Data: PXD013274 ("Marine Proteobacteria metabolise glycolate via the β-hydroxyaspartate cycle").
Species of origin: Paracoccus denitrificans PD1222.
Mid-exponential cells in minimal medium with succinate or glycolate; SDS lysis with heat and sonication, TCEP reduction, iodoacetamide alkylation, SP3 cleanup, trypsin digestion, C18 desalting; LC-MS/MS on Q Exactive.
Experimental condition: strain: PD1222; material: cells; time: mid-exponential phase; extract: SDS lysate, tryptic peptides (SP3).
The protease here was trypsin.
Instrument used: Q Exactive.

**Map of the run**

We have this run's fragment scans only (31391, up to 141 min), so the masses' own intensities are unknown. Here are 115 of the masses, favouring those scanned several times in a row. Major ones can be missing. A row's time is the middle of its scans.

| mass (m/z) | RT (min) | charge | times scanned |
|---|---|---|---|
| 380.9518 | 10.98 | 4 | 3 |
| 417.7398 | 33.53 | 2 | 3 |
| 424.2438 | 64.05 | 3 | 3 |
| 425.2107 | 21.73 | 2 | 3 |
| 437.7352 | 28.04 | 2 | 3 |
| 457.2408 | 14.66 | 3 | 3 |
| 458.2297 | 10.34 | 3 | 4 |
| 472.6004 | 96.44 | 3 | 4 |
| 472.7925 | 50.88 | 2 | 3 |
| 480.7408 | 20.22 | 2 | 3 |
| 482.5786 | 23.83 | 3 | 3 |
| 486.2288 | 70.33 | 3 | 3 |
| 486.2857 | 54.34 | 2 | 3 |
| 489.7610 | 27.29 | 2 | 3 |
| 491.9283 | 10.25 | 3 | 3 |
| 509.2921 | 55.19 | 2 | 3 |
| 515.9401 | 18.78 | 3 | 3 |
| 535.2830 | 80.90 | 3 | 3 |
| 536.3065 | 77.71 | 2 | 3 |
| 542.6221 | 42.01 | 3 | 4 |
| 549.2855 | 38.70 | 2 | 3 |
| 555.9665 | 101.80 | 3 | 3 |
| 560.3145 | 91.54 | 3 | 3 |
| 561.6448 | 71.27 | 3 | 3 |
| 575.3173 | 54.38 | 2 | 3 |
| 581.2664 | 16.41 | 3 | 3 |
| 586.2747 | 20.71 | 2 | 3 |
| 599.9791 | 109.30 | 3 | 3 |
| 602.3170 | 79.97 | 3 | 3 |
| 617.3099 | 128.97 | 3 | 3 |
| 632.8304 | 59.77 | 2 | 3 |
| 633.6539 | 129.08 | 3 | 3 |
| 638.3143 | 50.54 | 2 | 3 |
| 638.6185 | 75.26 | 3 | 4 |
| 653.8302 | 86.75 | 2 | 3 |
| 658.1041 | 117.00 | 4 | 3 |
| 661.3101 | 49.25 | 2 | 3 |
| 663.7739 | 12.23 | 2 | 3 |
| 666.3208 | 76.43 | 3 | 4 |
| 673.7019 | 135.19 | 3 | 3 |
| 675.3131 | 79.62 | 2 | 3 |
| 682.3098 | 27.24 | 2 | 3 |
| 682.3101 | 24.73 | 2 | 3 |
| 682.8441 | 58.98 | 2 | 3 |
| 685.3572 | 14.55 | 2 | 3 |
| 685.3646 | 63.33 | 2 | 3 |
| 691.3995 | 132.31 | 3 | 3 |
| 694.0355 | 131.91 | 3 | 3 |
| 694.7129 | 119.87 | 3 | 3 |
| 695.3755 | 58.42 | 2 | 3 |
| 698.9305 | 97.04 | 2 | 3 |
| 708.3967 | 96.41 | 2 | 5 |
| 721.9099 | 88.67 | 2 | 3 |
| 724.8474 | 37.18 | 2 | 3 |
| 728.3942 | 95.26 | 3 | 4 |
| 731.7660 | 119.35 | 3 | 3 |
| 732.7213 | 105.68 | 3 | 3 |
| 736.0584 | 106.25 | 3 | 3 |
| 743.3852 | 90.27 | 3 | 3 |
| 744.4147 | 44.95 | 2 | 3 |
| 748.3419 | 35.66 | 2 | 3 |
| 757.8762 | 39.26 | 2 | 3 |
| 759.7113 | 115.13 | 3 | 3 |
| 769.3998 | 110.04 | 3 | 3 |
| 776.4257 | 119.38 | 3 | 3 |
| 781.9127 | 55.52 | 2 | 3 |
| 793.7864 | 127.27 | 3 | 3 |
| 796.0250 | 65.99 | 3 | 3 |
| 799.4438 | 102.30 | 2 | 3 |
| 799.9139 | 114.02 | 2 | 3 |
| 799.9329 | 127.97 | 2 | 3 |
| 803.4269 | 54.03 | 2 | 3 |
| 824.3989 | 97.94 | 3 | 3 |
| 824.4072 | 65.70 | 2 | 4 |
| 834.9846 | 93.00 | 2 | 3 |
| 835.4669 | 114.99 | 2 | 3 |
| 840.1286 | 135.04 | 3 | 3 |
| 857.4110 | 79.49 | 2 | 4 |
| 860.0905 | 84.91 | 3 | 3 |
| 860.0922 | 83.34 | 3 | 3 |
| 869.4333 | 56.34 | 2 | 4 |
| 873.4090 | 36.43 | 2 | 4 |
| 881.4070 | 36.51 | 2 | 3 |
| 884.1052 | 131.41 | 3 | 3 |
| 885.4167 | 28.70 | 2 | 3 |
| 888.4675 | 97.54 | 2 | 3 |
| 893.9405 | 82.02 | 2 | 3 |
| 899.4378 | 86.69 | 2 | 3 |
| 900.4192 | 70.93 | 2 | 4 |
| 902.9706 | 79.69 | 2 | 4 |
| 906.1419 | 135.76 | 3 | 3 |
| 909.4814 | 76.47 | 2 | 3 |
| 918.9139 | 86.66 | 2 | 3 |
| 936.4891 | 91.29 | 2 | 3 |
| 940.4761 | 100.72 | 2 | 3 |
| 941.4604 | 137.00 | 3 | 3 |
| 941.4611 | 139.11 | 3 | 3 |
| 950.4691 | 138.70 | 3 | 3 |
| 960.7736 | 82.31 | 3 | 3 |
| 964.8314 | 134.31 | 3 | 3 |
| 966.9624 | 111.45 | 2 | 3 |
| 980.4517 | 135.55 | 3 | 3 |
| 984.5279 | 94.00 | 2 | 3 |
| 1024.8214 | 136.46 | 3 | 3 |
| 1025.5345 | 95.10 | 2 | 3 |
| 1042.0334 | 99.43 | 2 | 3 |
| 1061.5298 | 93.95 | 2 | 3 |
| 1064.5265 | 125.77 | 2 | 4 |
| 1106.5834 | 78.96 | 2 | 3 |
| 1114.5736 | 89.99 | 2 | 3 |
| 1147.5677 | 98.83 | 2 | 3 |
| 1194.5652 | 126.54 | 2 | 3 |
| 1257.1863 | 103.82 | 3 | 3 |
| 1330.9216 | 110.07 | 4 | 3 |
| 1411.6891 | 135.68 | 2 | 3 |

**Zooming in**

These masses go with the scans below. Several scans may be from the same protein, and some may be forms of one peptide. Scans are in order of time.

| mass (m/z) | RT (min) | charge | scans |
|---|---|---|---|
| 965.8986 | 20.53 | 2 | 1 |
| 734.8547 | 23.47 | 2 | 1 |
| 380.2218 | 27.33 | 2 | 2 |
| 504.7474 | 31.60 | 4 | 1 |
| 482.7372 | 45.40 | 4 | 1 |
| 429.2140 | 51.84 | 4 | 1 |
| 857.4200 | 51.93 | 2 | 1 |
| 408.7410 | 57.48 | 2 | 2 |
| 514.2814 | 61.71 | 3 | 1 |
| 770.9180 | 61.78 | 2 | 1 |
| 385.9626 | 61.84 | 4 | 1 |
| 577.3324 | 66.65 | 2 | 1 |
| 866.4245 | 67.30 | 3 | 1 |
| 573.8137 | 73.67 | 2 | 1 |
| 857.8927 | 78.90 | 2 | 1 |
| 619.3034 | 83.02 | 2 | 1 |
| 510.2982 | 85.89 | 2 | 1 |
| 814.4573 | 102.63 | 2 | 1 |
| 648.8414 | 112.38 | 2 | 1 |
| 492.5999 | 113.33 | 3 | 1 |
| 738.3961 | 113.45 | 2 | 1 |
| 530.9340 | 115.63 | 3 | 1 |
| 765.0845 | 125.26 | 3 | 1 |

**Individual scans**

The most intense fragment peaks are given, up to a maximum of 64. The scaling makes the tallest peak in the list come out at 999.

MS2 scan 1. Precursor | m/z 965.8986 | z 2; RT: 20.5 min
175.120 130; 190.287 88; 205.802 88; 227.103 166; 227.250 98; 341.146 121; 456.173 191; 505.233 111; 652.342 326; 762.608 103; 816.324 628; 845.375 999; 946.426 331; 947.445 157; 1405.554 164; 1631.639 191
Proposed sequence: ADIPENDDDTPENGGSER
Confidence in the match: strong, 90%
From: DNA gyrase subunit A (gyrA, A1B8T7)
Marked peaks:
y1: 175.120
y5: 505.233
y8: 845.375
y9: 946.426
y13: 1405.554
y15: 1631.639
y15^2+: 816.324
int. PE: 227.103
int. PEN: 341.146
int. PEND: 456.173

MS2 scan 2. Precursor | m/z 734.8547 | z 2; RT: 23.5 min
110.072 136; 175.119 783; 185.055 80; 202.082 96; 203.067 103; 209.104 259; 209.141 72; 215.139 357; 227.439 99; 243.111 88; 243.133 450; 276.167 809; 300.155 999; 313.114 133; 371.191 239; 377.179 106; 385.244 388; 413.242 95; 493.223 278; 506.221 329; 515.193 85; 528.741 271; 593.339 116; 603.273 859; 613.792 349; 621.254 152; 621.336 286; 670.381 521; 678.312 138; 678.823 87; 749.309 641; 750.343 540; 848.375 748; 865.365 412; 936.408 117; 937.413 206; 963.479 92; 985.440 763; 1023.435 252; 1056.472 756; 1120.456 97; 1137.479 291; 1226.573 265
Proposed sequence: IEGIAHVQDESDR
Confidence in the match: very strong, 99%
From: DNA gyrase subunit A (gyrA, A1B8T7)
Marked peaks:
y1: 175.119
y3: 377.179
y4: 506.221
y5: 621.254
y6: 749.309
y7: 848.375
y8: 985.440
y8^2+: 493.223
y9: 1056.472
y9^2+: 528.741
y11: 1226.573
y11^2+: 613.792
y12^2+: 678.312
b2: 243.133
b3: 300.155
b4: 413.242
b6: 621.336
b9: 963.479
a2: 215.139
a4: 385.244
a6: 593.339
int. AH: 209.104
int. EGIA: 371.191
immonium H: 110.072
Apparently also in the isolation window: DSQNSADFPDDTR, 2+, precursor 734.30. Ions: b2 203.067, y2 276.167, y5 603.273, y6 750.343, y7 865.365, y8 936.408, y9 1023.435, y10 1137.479

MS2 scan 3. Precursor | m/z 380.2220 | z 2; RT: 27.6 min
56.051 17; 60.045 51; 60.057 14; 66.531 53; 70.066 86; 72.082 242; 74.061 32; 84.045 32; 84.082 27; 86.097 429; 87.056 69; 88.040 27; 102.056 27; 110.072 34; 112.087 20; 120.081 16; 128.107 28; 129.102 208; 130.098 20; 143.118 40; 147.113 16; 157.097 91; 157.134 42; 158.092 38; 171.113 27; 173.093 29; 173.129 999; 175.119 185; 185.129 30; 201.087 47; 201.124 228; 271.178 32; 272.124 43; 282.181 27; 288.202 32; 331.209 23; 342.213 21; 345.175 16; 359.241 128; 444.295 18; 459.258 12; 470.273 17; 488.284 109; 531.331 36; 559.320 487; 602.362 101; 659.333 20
Proposed sequence: SLAEAIR
Confidence in the match: strong, 95%
From: DNA gyrase subunit A (gyrA, A1B8T7)
Marked peaks:
y1: 175.119
y2: 288.202
y3: 359.241
y4: 488.284
y5: 559.320
b2: 201.124
y1-NH3: 158.092
y2-NH3: 271.178
y3-NH3: 342.213
y4-H2O: 470.273
a1: 60.045
a2: 173.129
int. LA-CO: 157.134
int. AE-CO: 173.093
int. LA: 185.129
int. AE: 201.087
int. AEA: 272.124
immonium E-H2O: 84.045
immonium L/I: 86.097
immonium E: 102.056
immonium R-NH3: 112.087

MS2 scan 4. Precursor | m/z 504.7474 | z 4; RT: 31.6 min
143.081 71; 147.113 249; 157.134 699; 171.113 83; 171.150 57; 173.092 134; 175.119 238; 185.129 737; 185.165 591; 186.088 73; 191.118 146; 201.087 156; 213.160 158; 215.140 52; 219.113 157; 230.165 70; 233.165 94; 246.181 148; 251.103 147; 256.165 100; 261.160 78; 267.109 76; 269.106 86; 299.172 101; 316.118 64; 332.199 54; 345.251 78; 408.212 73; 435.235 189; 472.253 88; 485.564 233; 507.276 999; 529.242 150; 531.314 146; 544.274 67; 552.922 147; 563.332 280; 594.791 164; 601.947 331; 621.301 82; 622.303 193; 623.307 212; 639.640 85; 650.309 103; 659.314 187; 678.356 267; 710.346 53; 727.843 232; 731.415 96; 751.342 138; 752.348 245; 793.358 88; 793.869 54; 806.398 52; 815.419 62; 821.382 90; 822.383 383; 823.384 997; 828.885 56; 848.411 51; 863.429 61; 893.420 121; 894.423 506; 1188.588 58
Proposed sequence: VLFAMHETGNTHDKPYR
Confidence in the match: very strong, 99%
From: DNA gyrase subunit A (gyrA, A1B8T7)
Marked peaks:
y1: 175.119
y3: 435.235
y4: 563.332
y5: 678.356
y6: 815.419
y6^2+: 408.212
y9^2+: 544.274
y10: 1188.588
y10^2+: 594.791
y11^2+: 659.314
y12^2+: 727.843
y12^3+: 485.564
y13^2+: 793.358
y13^3+: 529.242
y14^2+: 828.885
y14^3+: 552.922
y15^3+: 601.947
y16^3+: 639.640
b2: 213.160
y11-H2O^2+: 650.309
y15-H2O^2+: 893.420
a2: 185.165
int. LFA: 332.199

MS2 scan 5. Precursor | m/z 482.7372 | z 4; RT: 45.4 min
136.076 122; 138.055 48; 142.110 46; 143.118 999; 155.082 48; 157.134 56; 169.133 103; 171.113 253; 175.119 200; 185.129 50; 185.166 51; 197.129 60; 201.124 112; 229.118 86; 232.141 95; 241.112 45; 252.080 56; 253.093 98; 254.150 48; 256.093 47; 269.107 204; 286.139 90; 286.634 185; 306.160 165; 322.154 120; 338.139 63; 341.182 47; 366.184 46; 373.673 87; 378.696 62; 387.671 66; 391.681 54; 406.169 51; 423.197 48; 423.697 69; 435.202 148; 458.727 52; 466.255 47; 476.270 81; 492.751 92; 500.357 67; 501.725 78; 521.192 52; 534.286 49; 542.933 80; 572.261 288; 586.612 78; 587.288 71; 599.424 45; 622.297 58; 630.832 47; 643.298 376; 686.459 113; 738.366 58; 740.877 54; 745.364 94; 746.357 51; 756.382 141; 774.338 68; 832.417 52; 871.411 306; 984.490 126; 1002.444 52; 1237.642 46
Proposed sequence: AVMHHDGPVIDIAHEMR
Confidence in the match: very strong, 99%
From: DNA gyrase subunit A (gyrA, A1B8T7)
Marked peaks:
y1: 175.119
y2: 306.160
y3: 435.202
y4: 572.261
y4^2+: 286.634
y5: 643.298
y5^2+: 322.154
y6: 756.382
y6^2+: 378.696
y7: 871.411
y8: 984.490
y8^2+: 492.751
y11: 1237.642
y13^2+: 745.364
y14^3+: 542.933
y15^3+: 586.612
b2: 171.113
y6-H2O: 738.366
a2: 143.118
int. GP: 155.082
int. IA-CO: 157.134
int. PV-CO: 169.133
int. IA: 185.129
int. PV: 197.129
int. ID-CO: 201.124
int. ID: 229.118
int. MH-CO: 241.112
int. HD: 253.093
int. GPV: 254.150
int. MH: 269.107
int. MHH: 406.169
int. MHHD: 521.192

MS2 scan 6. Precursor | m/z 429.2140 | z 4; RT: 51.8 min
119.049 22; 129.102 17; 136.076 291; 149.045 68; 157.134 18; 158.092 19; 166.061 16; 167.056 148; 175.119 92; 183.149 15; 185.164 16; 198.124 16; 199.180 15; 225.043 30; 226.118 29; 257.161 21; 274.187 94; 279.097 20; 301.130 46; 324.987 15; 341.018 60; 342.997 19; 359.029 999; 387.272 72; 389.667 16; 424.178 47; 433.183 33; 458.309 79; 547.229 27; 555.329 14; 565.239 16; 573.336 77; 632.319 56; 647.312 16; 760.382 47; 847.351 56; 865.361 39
Proposed sequence: YHPHGDASIYDALVR
Confidence in the match: very strong, 99%
From: DNA gyrase subunit A (gyrA, A1B8T7)
Marked peaks:
y1: 175.119
y2: 274.187
y3: 387.272
y4: 458.309
y5: 573.336
b2: 301.130
b7^2+: 389.667
b8: 865.361
b8^2+: 433.183
y1-NH3: 158.092
y2-NH3: 257.161
y5-H2O: 555.329
b8-H2O: 847.351
b8-H2O^2+: 424.178
int. PHGDAS: 565.239
immonium Y: 136.076

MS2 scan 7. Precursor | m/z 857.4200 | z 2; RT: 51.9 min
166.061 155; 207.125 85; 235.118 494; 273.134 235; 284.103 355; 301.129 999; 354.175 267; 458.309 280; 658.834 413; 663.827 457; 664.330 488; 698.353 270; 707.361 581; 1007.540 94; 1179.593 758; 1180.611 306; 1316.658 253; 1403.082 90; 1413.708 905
Proposed sequence: YHPHGDASIYDALVR
Confidence in the match: strong, 90%
From: DNA gyrase subunit A (gyrA, A1B8T7)
Marked peaks:
y4: 458.309
y9: 1007.540
y11: 1179.593
y12: 1316.658
y12^2+: 658.834
y13: 1413.708
y13^2+: 707.361
b2: 301.129
y13-H2O^2+: 698.353
a2: 273.134
int. HP-CO: 207.125
int. HP: 235.118

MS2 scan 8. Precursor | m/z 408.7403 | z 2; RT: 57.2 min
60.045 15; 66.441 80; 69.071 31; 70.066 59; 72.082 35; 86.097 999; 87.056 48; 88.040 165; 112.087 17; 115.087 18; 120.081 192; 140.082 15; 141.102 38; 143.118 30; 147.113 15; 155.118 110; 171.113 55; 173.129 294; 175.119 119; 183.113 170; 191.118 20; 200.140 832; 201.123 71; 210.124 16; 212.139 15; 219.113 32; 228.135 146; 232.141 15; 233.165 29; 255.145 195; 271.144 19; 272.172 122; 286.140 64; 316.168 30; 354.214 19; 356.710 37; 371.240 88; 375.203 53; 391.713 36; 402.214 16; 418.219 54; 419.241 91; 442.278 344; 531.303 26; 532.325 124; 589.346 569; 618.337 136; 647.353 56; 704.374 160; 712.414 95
Proposed sequence: NLFAVPR
Confidence in the match: very strong, 99%
From: DNA gyrase subunit A (gyrA, A1B8T7)
Marked peaks:
y1: 175.119
y2: 272.172
y3: 371.240
y4: 442.278
y5: 589.346
b2: 228.135
b3: 375.203
y2-NH3: 255.145
y3-NH3: 354.214
b2-H2O: 210.124
a1: 87.056
a2: 200.140
int. FA-CO: 191.118
int. FA: 219.113
immonium P: 70.066
immonium V: 72.082
immonium L/I: 86.097
immonium R-NH3: 112.087
immonium F: 120.081
Apparently also in the isolation window: IGDLPFR, 2+, precursor 409.23. Ions: b2 171.113, b3 286.140, y3 419.241, y4 532.325, y5 647.353, y6 704.374

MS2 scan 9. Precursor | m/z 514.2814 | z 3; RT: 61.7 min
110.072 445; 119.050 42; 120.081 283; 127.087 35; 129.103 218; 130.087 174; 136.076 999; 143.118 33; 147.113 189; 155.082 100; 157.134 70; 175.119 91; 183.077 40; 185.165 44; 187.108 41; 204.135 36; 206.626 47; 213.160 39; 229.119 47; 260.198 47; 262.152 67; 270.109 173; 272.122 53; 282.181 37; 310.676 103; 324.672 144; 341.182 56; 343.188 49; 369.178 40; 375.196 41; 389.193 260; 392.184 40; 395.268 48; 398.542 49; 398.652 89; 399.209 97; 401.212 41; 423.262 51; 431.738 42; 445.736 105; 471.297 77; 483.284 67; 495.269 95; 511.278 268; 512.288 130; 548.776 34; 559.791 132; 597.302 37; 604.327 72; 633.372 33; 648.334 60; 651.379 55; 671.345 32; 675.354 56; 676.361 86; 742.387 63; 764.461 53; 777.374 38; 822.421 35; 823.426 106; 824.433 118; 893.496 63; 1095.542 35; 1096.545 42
Proposed sequence: RWPAHEIVEYLK
Confidence in the match: very strong, 99%
From: DNA gyrase subunit A (gyrA, A1B8T7)
Marked peaks:
y1: 147.113
y2: 260.198
y3: 423.262
y5: 651.379
y6: 764.461
y7: 893.496
b2: 343.188
b4: 511.278
b5: 648.334
b5^2+: 324.672
b6: 777.374
b6^2+: 389.193
b7^2+: 445.736
b8^2+: 495.269
b9^2+: 559.791
y1-H2O: 129.103
y1-NH3: 130.087
a4: 483.284
int. IV-CO: 185.165
int. IV: 213.160
int. VE: 229.119
int. VEY: 392.184
immonium H: 110.072
immonium Y: 136.076

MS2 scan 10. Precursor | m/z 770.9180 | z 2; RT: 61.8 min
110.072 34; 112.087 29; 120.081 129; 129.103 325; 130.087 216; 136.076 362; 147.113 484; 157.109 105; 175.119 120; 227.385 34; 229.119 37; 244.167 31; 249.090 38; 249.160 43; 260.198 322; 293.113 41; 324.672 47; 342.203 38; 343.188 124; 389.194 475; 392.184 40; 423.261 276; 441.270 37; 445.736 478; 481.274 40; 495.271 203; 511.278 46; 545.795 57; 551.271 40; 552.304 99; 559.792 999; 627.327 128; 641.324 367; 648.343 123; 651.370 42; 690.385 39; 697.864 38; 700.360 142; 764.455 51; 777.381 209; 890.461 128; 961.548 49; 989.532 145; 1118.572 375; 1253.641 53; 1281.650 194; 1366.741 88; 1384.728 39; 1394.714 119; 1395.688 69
The same neutral mass as scan 9, at another charge and at about the same time. Shared peaks include that scan's b7^2+, b8^2+, b9^2+, y1, y2, y3, y5 and y6.
Proposed sequence: RWPAHEIVEYLK
Confidence in the match: very strong, 99%
From: DNA gyrase subunit A (gyrA, A1B8T7)
Marked peaks:
y1: 147.113
y2: 260.198
y3: 423.261
y4: 552.304
y5: 651.370
y6: 764.455
y11: 1384.728
b2: 343.188
b4: 511.278
b5: 648.343
b6: 777.381
b6^2+: 389.194
b7: 890.461
b7^2+: 445.736
b8: 989.532
b8^2+: 495.271
b9: 1118.572
b9^2+: 559.792
b10: 1281.650
b10^2+: 641.324
b11: 1394.714
b11^2+: 697.864
y1-H2O: 129.103
y1-NH3: 130.087
a10: 1253.641
int. VE: 229.119
int. EY: 293.113
int. EIV: 342.203
int. VEY: 392.184
immonium H: 110.072
immonium R-NH3: 112.087
immonium Y: 136.076

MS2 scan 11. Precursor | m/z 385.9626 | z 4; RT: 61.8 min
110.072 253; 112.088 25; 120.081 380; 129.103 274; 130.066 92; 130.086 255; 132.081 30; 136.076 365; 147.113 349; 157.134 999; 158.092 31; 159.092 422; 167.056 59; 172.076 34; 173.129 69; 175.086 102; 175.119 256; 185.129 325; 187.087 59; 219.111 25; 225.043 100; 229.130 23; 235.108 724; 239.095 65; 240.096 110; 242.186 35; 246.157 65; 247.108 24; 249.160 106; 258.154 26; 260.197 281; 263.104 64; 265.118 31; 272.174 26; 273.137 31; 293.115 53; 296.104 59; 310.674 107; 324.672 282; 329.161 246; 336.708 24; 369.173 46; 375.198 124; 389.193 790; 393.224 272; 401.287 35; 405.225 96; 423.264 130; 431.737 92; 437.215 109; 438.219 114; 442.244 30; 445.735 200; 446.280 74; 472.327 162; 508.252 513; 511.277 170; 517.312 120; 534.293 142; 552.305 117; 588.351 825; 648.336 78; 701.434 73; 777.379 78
The same neutral mass as scan 10, in a different charge state and at about the same time. Shared peaks include that scan's b5, b6, b6^2+, b7^2+, y1, y2, y3 and y4.
Proposed sequence: RWPAHEIVEYLK
Confidence in the match: very strong, 99%
From: DNA gyrase subunit A (gyrA, A1B8T7)
Marked peaks:
y1: 147.113
y2: 260.197
y3: 423.264
y4: 552.305
b4: 511.277
b5: 648.336
b5^2+: 324.672
b6: 777.379
b6^2+: 389.193
b7^2+: 445.735
y1-H2O: 129.103
y1-NH3: 130.086
y2-H2O: 242.186
y4-H2O: 534.293
immonium H: 110.072
immonium R-NH3: 112.088
immonium Y: 136.076
immonium W: 159.092

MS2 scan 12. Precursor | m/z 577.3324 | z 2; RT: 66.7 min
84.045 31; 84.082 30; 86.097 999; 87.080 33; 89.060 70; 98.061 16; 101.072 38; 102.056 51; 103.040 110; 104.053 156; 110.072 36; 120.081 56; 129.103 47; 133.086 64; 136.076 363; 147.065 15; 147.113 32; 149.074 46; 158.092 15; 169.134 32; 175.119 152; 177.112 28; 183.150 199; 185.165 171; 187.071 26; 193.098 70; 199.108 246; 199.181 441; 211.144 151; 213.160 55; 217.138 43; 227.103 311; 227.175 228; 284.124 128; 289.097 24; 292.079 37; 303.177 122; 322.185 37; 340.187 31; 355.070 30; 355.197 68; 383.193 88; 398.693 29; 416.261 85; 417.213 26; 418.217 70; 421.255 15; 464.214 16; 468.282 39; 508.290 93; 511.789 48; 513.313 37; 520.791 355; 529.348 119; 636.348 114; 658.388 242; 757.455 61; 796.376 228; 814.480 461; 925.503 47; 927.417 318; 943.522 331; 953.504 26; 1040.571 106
Proposed sequence: LPEGVELIGAR
Confidence in the match: very strong, 99%
From: DNA gyrase subunit A (gyrA, A1B8T7)
Marked peaks:
y1: 175.119
y3: 303.177
y4: 416.261
y5: 529.348
y6: 658.388
y7: 757.455
y8: 814.480
y9: 943.522
y10: 1040.571
y10^2+: 520.791
b2: 211.144
b3: 340.187
y1-NH3: 158.092
y9-H2O: 925.503
y10-H2O^2+: 511.789
a2: 183.150
int. EG: 187.071
int. PE-CO: 199.108
int. PE: 227.103
int. PEG: 284.124
int. PEGV: 383.193
immonium E-H2O: 84.045
immonium L/I: 86.097
immonium E: 102.056
Apparently also in the isolation window: LLMC[Carbamidomethyl]QSVFR, 2+, precursor 577.30. Ions: b2 227.175, y3 421.255, y4 508.290, y5 636.348, y6 796.376, y7 927.417

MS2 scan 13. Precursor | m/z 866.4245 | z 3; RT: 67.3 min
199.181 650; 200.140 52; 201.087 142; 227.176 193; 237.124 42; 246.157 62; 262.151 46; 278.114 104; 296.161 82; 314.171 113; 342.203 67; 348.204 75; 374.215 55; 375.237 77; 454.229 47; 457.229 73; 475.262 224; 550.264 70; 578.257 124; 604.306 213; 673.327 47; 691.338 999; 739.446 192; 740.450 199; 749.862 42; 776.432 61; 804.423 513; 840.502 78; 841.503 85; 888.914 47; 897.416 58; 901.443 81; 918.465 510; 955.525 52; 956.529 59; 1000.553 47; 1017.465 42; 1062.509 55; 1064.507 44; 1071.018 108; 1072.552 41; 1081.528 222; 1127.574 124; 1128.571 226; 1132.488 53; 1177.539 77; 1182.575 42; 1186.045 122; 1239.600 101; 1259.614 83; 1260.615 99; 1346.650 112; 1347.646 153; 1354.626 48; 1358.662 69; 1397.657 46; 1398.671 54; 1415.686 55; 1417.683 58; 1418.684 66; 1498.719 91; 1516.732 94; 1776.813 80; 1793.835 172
Proposed sequence: LIDDPLHPVNEDGTYNLSETQAR
Confidence in the match: very strong, 99%
From: DNA gyrase subunit A (gyrA, A1B8T7)
Marked peaks:
y2: 246.157
y3: 374.215
y4: 475.262
y5: 604.306
y6: 691.338
y8: 918.465
y9: 1081.528
y10: 1182.575
y11: 1239.600
y12: 1354.626
y19^2+: 1071.018
y21^2+: 1186.045
b2: 227.176
b3: 342.203
b4: 457.229
b7: 804.423
b9: 1000.553
b12: 1358.662
b13: 1415.686
b14: 1516.732
b16: 1793.835
b16^2+: 897.416
y6-H2O: 673.327
y8-NH3: 901.443
y9-NH3: 1064.507
y19-NH3^2+: 1062.509
y21-NH3^2+: 1177.539
b14-H2O: 1498.719
b14-H2O^2+: 749.862
b16-NH3: 1776.813
b16-NH3^2+: 888.914
a2: 199.181
a7: 776.432
int. YN: 278.114
int. PLH: 348.204
Apparently also in the isolation window: EALASMGDDTPPAVLSR, 2+, precursor 865.43. Ions: b2 201.087, y2 262.151, b3 314.171, y3 375.237, y7 739.446, y9 955.525, y11 1127.574

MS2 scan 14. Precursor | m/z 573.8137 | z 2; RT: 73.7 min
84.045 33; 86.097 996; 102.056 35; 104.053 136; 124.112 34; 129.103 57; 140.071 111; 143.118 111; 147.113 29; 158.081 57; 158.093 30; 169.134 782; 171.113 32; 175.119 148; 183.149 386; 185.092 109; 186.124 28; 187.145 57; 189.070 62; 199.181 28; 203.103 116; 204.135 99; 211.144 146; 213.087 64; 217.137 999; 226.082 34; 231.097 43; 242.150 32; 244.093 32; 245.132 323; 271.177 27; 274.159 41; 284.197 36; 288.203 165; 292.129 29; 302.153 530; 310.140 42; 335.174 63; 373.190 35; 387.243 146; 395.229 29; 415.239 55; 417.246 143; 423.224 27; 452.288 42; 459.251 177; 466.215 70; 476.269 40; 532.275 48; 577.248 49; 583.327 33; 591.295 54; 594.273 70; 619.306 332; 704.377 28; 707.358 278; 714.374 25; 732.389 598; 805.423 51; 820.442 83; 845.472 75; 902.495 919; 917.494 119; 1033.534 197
Proposed sequence: IMGIISDELR
Confidence in the match: very strong, 99%
From: DNA gyrase subunit A (gyrA, A1B8T7)
Marked peaks:
y1: 175.119
y2: 288.203
y3: 417.246
y4: 532.275
y5: 619.306
y6: 732.389
y7: 845.472
y8: 902.495
y9: 1033.534
b2: 245.132
b3: 302.153
b4: 415.239
y1-NH3: 158.093
y2-NH3: 271.177
y6-H2O: 714.374
a2: 217.137
a3: 274.159
a4: 387.243
int. GI-CO: 143.118
int. GI: 171.113
int. MG: 189.070
int. GII: 284.197
immonium E-H2O: 84.045
immonium L/I: 86.097
immonium E: 102.056
immonium M: 104.053

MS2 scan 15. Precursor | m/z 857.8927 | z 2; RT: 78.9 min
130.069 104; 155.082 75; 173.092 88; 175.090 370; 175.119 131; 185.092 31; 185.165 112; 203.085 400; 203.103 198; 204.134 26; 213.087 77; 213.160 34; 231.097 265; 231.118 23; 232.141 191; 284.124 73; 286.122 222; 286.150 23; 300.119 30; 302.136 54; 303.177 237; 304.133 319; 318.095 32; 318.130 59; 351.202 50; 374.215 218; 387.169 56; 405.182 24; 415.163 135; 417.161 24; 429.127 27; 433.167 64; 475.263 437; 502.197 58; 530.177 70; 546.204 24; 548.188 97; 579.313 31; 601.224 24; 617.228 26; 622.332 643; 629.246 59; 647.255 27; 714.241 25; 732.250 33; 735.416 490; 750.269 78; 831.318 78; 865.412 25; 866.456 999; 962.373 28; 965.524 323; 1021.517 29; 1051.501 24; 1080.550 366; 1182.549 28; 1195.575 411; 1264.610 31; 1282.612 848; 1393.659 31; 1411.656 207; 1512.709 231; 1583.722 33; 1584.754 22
Proposed sequence: MATESDDVMLFTAAGR
Confidence in the match: very strong, 99%
From: DNA gyrase subunit A (gyrA, A1B8T7)
Marked peaks:
y1: 175.119
y2: 232.141
y3: 303.177
y4: 374.215
y5: 475.263
y6: 622.332
y7: 735.416
y8: 866.456
y9: 965.524
y10: 1080.550
y11: 1195.575
y12: 1282.612
y13: 1411.656
y14: 1512.709
b2: 203.085
b3: 304.133
b7: 750.269
y3-NH3: 286.150
y12-H2O: 1264.610
b3-H2O: 286.122
b4-H2O: 415.163
b5-H2O: 502.197
b6-H2O: 617.228
b7-H2O: 732.250
b8-H2O: 831.318
a2: 175.090
int. AT-H2O: 155.082
int. AT: 173.092
int. TE-CO: 203.103
int. TE-H2O: 213.087
int. TE: 231.097
int. VM: 231.118
int. ATE-H2O: 284.124
int. TES-H2O: 300.119
int. ATE: 302.136
int. SDD: 318.095
int. TES: 318.130
int. SDDV: 417.161
Apparently also in the isolation window: VIDGFMAQTGDVEFGK, 2+, precursor 857.41. Ions: y2 204.134, b2 213.160, y3 351.202, y5 579.313, y10 1051.501, y11 1182.549

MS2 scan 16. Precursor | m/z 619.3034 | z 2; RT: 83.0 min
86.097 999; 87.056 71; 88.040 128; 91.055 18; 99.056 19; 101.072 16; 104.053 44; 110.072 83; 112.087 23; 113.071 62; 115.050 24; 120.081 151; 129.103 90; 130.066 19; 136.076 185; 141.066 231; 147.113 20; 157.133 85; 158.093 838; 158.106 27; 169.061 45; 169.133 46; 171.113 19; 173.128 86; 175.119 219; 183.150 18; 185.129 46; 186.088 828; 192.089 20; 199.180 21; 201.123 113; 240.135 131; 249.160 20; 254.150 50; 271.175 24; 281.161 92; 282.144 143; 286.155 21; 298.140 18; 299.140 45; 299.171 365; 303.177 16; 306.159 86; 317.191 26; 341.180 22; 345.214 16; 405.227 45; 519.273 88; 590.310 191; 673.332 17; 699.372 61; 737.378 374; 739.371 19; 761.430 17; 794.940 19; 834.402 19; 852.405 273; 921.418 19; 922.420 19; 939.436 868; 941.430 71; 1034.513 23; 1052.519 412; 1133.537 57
Proposed sequence: NALSDFANVMR
Confidence in the match: very strong, 99%
From: DNA gyrase subunit A (gyrA, A1B8T7)
Marked peaks:
y1: 175.119
y2: 306.159
y3: 405.227
y4: 519.273
y5: 590.310
y6: 737.378
y7: 852.405
y8: 939.436
y9: 1052.519
b2: 186.088
b3: 299.171
y8-H2O: 921.418
y9-H2O: 1034.513
b2-NH3: 169.061
b3-H2O: 281.161
b3-NH3: 282.144
a1: 87.056
a2: 158.093
a3: 271.175
int. AL-CO: 157.133
int. LS-CO: 173.128
int. AL: 185.129
int. LS: 201.123
immonium L/I: 86.097
immonium D: 88.040
immonium M: 104.053
immonium R-NH3: 112.087
immonium F: 120.081
y8-H2O isotope: 922.420

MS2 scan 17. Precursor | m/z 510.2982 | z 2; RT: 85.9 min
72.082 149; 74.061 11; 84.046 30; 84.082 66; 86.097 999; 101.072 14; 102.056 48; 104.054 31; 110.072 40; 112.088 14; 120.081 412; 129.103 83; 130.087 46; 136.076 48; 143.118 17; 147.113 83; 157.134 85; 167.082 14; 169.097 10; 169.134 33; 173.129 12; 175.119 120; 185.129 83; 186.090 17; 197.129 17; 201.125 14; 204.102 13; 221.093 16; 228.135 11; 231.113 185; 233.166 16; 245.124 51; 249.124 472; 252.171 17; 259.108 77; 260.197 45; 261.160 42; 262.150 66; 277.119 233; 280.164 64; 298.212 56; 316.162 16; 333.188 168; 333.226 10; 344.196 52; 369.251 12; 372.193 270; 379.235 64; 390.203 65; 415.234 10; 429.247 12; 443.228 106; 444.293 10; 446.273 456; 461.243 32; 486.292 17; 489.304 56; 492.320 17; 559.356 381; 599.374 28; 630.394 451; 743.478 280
Proposed sequence: EFLAILASR
Confidence in the match: very strong, 99%
From: DNA gyrase subunit A (gyrA, A1B8T7)
Marked peaks:
y1: 175.119
y2: 262.150
y3: 333.188
y4: 446.273
y5: 559.356
y6: 630.394
y7: 743.478
b2: 277.119
b3: 390.203
b4: 461.243
y2-NH3: 245.124
y3-NH3: 316.162
y4-NH3: 429.247
b2-H2O: 259.108
b3-H2O: 372.193
b4-H2O: 443.228
a1: 102.056
a2: 249.124
int. LA-CO: 157.134
int. LA: 185.129
int. FL-CO: 233.166
int. FL: 261.160
int. LAI: 298.212
int. AILA: 369.251
immonium E-H2O: 84.046
immonium L/I: 86.097
immonium R-NH3: 112.088
immonium F: 120.081

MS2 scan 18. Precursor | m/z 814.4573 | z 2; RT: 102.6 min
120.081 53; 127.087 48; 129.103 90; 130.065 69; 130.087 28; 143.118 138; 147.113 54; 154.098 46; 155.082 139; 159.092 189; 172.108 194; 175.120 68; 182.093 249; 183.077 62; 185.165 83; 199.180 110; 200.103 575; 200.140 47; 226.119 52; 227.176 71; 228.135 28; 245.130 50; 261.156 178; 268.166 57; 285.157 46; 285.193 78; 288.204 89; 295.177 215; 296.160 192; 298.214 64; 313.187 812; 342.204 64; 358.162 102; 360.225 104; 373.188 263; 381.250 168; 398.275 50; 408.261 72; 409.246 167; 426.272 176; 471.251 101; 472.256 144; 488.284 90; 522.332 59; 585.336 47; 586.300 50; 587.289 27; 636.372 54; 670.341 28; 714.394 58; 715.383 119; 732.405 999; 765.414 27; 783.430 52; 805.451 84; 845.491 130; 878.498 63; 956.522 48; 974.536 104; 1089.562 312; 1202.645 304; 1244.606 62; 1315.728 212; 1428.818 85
Proposed sequence: QAIILDEIPFQVNK
Confidence in the match: very strong, 99%
From: DNA gyrase subunit A (gyrA, A1B8T7)
Marked peaks:
y1: 147.113
y2: 261.156
y3: 360.225
y4: 488.284
y6: 732.405
y7: 845.491
y8: 974.536
y9: 1089.562
y10: 1202.645
y11: 1315.728
y12: 1428.818
b2: 200.103
b3: 313.187
b4: 426.272
b7: 783.430
y1-H2O: 129.103
y1-NH3: 130.087
y6-NH3: 715.383
y8-H2O: 956.522
b2-H2O: 182.093
b2-NH3: 183.077
b3-H2O: 295.177
b3-NH3: 296.160
b4-H2O: 408.261
b4-NH3: 409.246
b5-NH3: 522.332
b6-H2O: 636.372
b7-H2O: 765.414
b8-H2O: 878.498
a2: 172.108
a3: 285.193
a4: 398.275
prec-H2O^2+: 805.451
int. II-CO: 199.180
int. QV-CO: 200.140
int. II: 227.176
int. QV: 228.135
int. PF: 245.130
int. AII: 298.214
int. ILD: 342.204
int. LDE: 358.162
int. PFQ: 373.188
int. PFQV: 472.256
int. PFQVN: 586.300
immonium F: 120.081

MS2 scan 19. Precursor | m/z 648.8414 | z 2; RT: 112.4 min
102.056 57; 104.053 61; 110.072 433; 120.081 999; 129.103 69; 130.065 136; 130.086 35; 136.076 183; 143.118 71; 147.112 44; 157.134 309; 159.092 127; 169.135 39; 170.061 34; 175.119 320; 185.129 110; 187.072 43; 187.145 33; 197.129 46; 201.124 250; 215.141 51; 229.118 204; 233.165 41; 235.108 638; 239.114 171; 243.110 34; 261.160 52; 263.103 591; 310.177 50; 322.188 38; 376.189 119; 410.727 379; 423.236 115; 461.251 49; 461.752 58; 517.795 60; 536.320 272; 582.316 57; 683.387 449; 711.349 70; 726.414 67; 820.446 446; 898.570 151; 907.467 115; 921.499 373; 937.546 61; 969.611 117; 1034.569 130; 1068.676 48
Proposed sequence: DFLTHFLTFR
Confidence in the match: very strong, 99%
From: DNA gyrase subunit A (gyrA, A1B8T7)
Marked peaks:
y1: 175.119
y2: 322.188
y3: 423.236
y4: 536.320
y5: 683.387
y6: 820.446
y6^2+: 410.727
y7: 921.499
y7^2+: 461.251
y8^2+: 517.795
b2: 263.103
b3: 376.189
a2: 235.108
int. LT-CO: 187.145
int. LT-H2O: 197.129
int. LT: 215.141
int. FL-CO: 233.165
int. TH: 239.114
int. FL: 261.160
immonium H: 110.072
immonium F: 120.081

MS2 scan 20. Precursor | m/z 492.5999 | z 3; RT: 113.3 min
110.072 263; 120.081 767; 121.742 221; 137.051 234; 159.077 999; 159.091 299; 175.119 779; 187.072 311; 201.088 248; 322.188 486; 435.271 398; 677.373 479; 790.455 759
Proposed sequence: DATAEVVLNQLFR
Confidence in the match: very strong, 99%
From: DNA gyrase subunit A (gyrA, A1B8T7)
Marked peaks:
y1: 175.119
y2: 322.188
y3: 435.271
y5: 677.373
y6: 790.455
b2: 187.072
a2: 159.077
int. AE: 201.088
immonium F: 120.081

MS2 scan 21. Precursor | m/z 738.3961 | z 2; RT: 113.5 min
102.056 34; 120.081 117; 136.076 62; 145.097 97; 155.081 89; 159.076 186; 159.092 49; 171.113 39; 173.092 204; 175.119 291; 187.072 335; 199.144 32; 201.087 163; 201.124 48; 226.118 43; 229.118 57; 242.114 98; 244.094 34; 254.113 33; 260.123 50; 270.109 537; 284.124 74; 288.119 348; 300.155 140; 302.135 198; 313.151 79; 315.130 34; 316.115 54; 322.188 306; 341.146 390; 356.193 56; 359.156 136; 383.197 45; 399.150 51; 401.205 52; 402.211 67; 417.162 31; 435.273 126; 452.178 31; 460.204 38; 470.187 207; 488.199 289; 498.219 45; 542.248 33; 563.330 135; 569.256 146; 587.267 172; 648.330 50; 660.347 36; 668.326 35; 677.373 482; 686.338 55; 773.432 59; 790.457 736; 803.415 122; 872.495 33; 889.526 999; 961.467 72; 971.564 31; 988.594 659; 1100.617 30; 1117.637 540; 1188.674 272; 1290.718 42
Same neutral mass as scan 20, in a different charge state and at about the same time. Recurring here: scan 20's b2, y1, y2, y3, y5 and y6.
Proposed sequence: DATAEVVLNQLFR
Confidence in the match: very strong, 99%
From: DNA gyrase subunit A (gyrA, A1B8T7)
Marked peaks:
y1: 175.119
y2: 322.188
y3: 435.273
y4: 563.330
y5: 677.373
y6: 790.457
y7: 889.526
y8: 988.594
y9: 1117.637
y10: 1188.674
b2: 187.072
b3: 288.119
b4: 359.156
b5: 488.199
b6: 587.267
b7: 686.338
y5-NH3: 660.347
y6-NH3: 773.432
y7-NH3: 872.495
y8-NH3: 971.564
y9-NH3: 1100.617
b3-H2O: 270.109
b4-H2O: 341.146
b5-H2O: 470.187
b6-H2O: 569.256
b7-H2O: 668.326
a2: 159.076
a3: 260.123
a5: 460.204
int. AT-CO: 145.097
int. AT-H2O: 155.081
int. AT: 173.092
int. VV: 199.144
int. AE: 201.087
int. EV-CO: 201.124
int. EV: 229.118
int. TAE-H2O: 284.124
int. AEV: 300.155
int. TAE: 302.135
int. LNQ: 356.193
int. TAEV: 401.205
immonium E: 102.056
immonium F: 120.081

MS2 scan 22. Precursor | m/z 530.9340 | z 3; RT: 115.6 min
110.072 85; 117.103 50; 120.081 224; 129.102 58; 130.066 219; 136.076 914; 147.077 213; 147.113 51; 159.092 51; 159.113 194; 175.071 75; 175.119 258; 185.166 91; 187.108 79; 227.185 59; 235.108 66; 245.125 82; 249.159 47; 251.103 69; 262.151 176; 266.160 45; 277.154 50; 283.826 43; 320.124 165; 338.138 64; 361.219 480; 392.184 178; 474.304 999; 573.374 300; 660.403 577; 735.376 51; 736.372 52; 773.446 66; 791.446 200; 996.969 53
Proposed sequence: SSYLDYAMSVIVSR
Confidence in the match: very strong, 99%
From: DNA gyrase subunit A (gyrA, A1B8T7)
Marked peaks:
y1: 175.119
y2: 262.151
y3: 361.219
y4: 474.304
y5: 573.374
y6: 660.403
y7: 791.446
b2: 175.071
b3: 338.138
y2-NH3: 245.125
b3-H2O: 320.124
a2: 147.077
int. SV-CO: 159.113
int. SV: 187.108
int. YA: 235.108
int. YL-CO: 249.159
int. SY: 251.103
int. YL: 277.154
int. YLD: 392.184
immonium Y: 136.076

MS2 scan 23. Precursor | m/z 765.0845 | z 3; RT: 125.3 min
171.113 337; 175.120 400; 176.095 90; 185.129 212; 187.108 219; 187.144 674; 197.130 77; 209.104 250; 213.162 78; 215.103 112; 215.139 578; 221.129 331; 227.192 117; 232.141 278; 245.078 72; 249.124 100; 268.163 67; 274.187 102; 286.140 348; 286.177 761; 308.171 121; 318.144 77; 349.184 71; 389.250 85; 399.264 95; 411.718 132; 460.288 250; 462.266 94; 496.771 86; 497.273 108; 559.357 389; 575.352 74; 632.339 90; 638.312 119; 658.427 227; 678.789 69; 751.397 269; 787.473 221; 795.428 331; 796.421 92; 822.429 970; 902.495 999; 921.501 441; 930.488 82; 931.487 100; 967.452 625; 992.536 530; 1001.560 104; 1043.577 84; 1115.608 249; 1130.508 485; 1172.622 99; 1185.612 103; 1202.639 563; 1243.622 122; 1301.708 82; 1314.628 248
Proposed sequence: AHVLC[Carbamidomethyl]GLAVAVSNVDEVVATIR
Confidence in the match: very strong, 99%
From: DNA gyrase subunit A (gyrA, A1B8T7)
Marked peaks:
y1: 175.120
y3: 389.250
y4: 460.288
y5: 559.357
y6: 658.427
y7: 787.473
y8: 902.495
y9: 1001.560
y10: 1115.608
y11: 1202.639
y12: 1301.708
b2: 209.104
b3: 308.171
b6: 638.312
b7: 751.397
b8: 822.429
b8^2+: 411.718
b9: 921.501
b10: 992.536
b10^2+: 496.771
y11-NH3: 1185.612
int. GL: 171.113
int. LA: 185.129
int. VS: 187.108
int. TI-CO: 187.144
int. TI-H2O: 197.130
int. VL: 213.162
int. VD: 215.103
int. TI: 215.139
int. DE: 245.078
int. ATI-H2O: 268.163
int. ATI: 286.177

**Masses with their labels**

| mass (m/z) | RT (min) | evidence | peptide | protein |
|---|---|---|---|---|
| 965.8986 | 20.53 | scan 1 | ADIPENDDDTPENGGSER | gyrA |
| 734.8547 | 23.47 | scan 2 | IEGIAHVQDESDR | gyrA |
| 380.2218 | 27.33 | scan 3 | SLAEAIR | gyrA |
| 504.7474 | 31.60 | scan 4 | VLFAMHETGNTHDKPYR | gyrA |
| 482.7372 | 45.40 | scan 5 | AVMHHDGPVIDIAHEMR | gyrA |
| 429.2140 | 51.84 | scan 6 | YHPHGDASIYDALVR | gyrA |
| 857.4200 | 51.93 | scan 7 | YHPHGDASIYDALVR | gyrA |
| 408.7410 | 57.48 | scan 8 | NLFAVPR | gyrA |
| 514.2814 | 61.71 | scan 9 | RWPAHEIVEYLK | gyrA |
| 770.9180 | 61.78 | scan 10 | RWPAHEIVEYLK | gyrA |
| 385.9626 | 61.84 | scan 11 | RWPAHEIVEYLK | gyrA |
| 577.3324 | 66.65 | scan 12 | LPEGVELIGAR | gyrA |
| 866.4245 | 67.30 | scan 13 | LIDDPLHPVNEDGTYNLSETQAR | gyrA |
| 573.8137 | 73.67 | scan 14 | IMGIISDELR | gyrA |
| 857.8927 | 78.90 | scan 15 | MATESDDVMLFTAAGR | gyrA |
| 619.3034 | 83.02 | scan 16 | NALSDFANVMR | gyrA |
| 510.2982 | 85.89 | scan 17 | EFLAILASR | gyrA |
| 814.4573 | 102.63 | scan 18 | QAIILDEIPFQVNK | gyrA |
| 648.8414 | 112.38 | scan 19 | DFLTHFLTFR | gyrA |
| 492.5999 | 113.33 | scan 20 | DATAEVVLNQLFR | gyrA |
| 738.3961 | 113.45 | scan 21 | DATAEVVLNQLFR | gyrA |
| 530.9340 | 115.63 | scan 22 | SSYLDYAMSVIVSR | gyrA |
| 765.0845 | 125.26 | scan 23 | AHVLC[Carbamidomethyl]GLAVAVSNVDEVVATIR | gyrA |

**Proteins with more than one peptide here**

- Scans 1, 2, 3, 4, 5, 6, 7, 8, 9, 10, 11, 12, 13, 14, 15, 16, 17, 18, 19, 20, 21, 22 and 23: 19 peptides of DNA gyrase subunit A (gyrA, A1B8T7). These scans cover residues 2-50, 66-82, 95-109, 274-287, 303-315, 327-339, 366-375, 394-415, 431-465, 489-504, 507-516, 520-526, 670-680 and 688-714 of its 913 residues.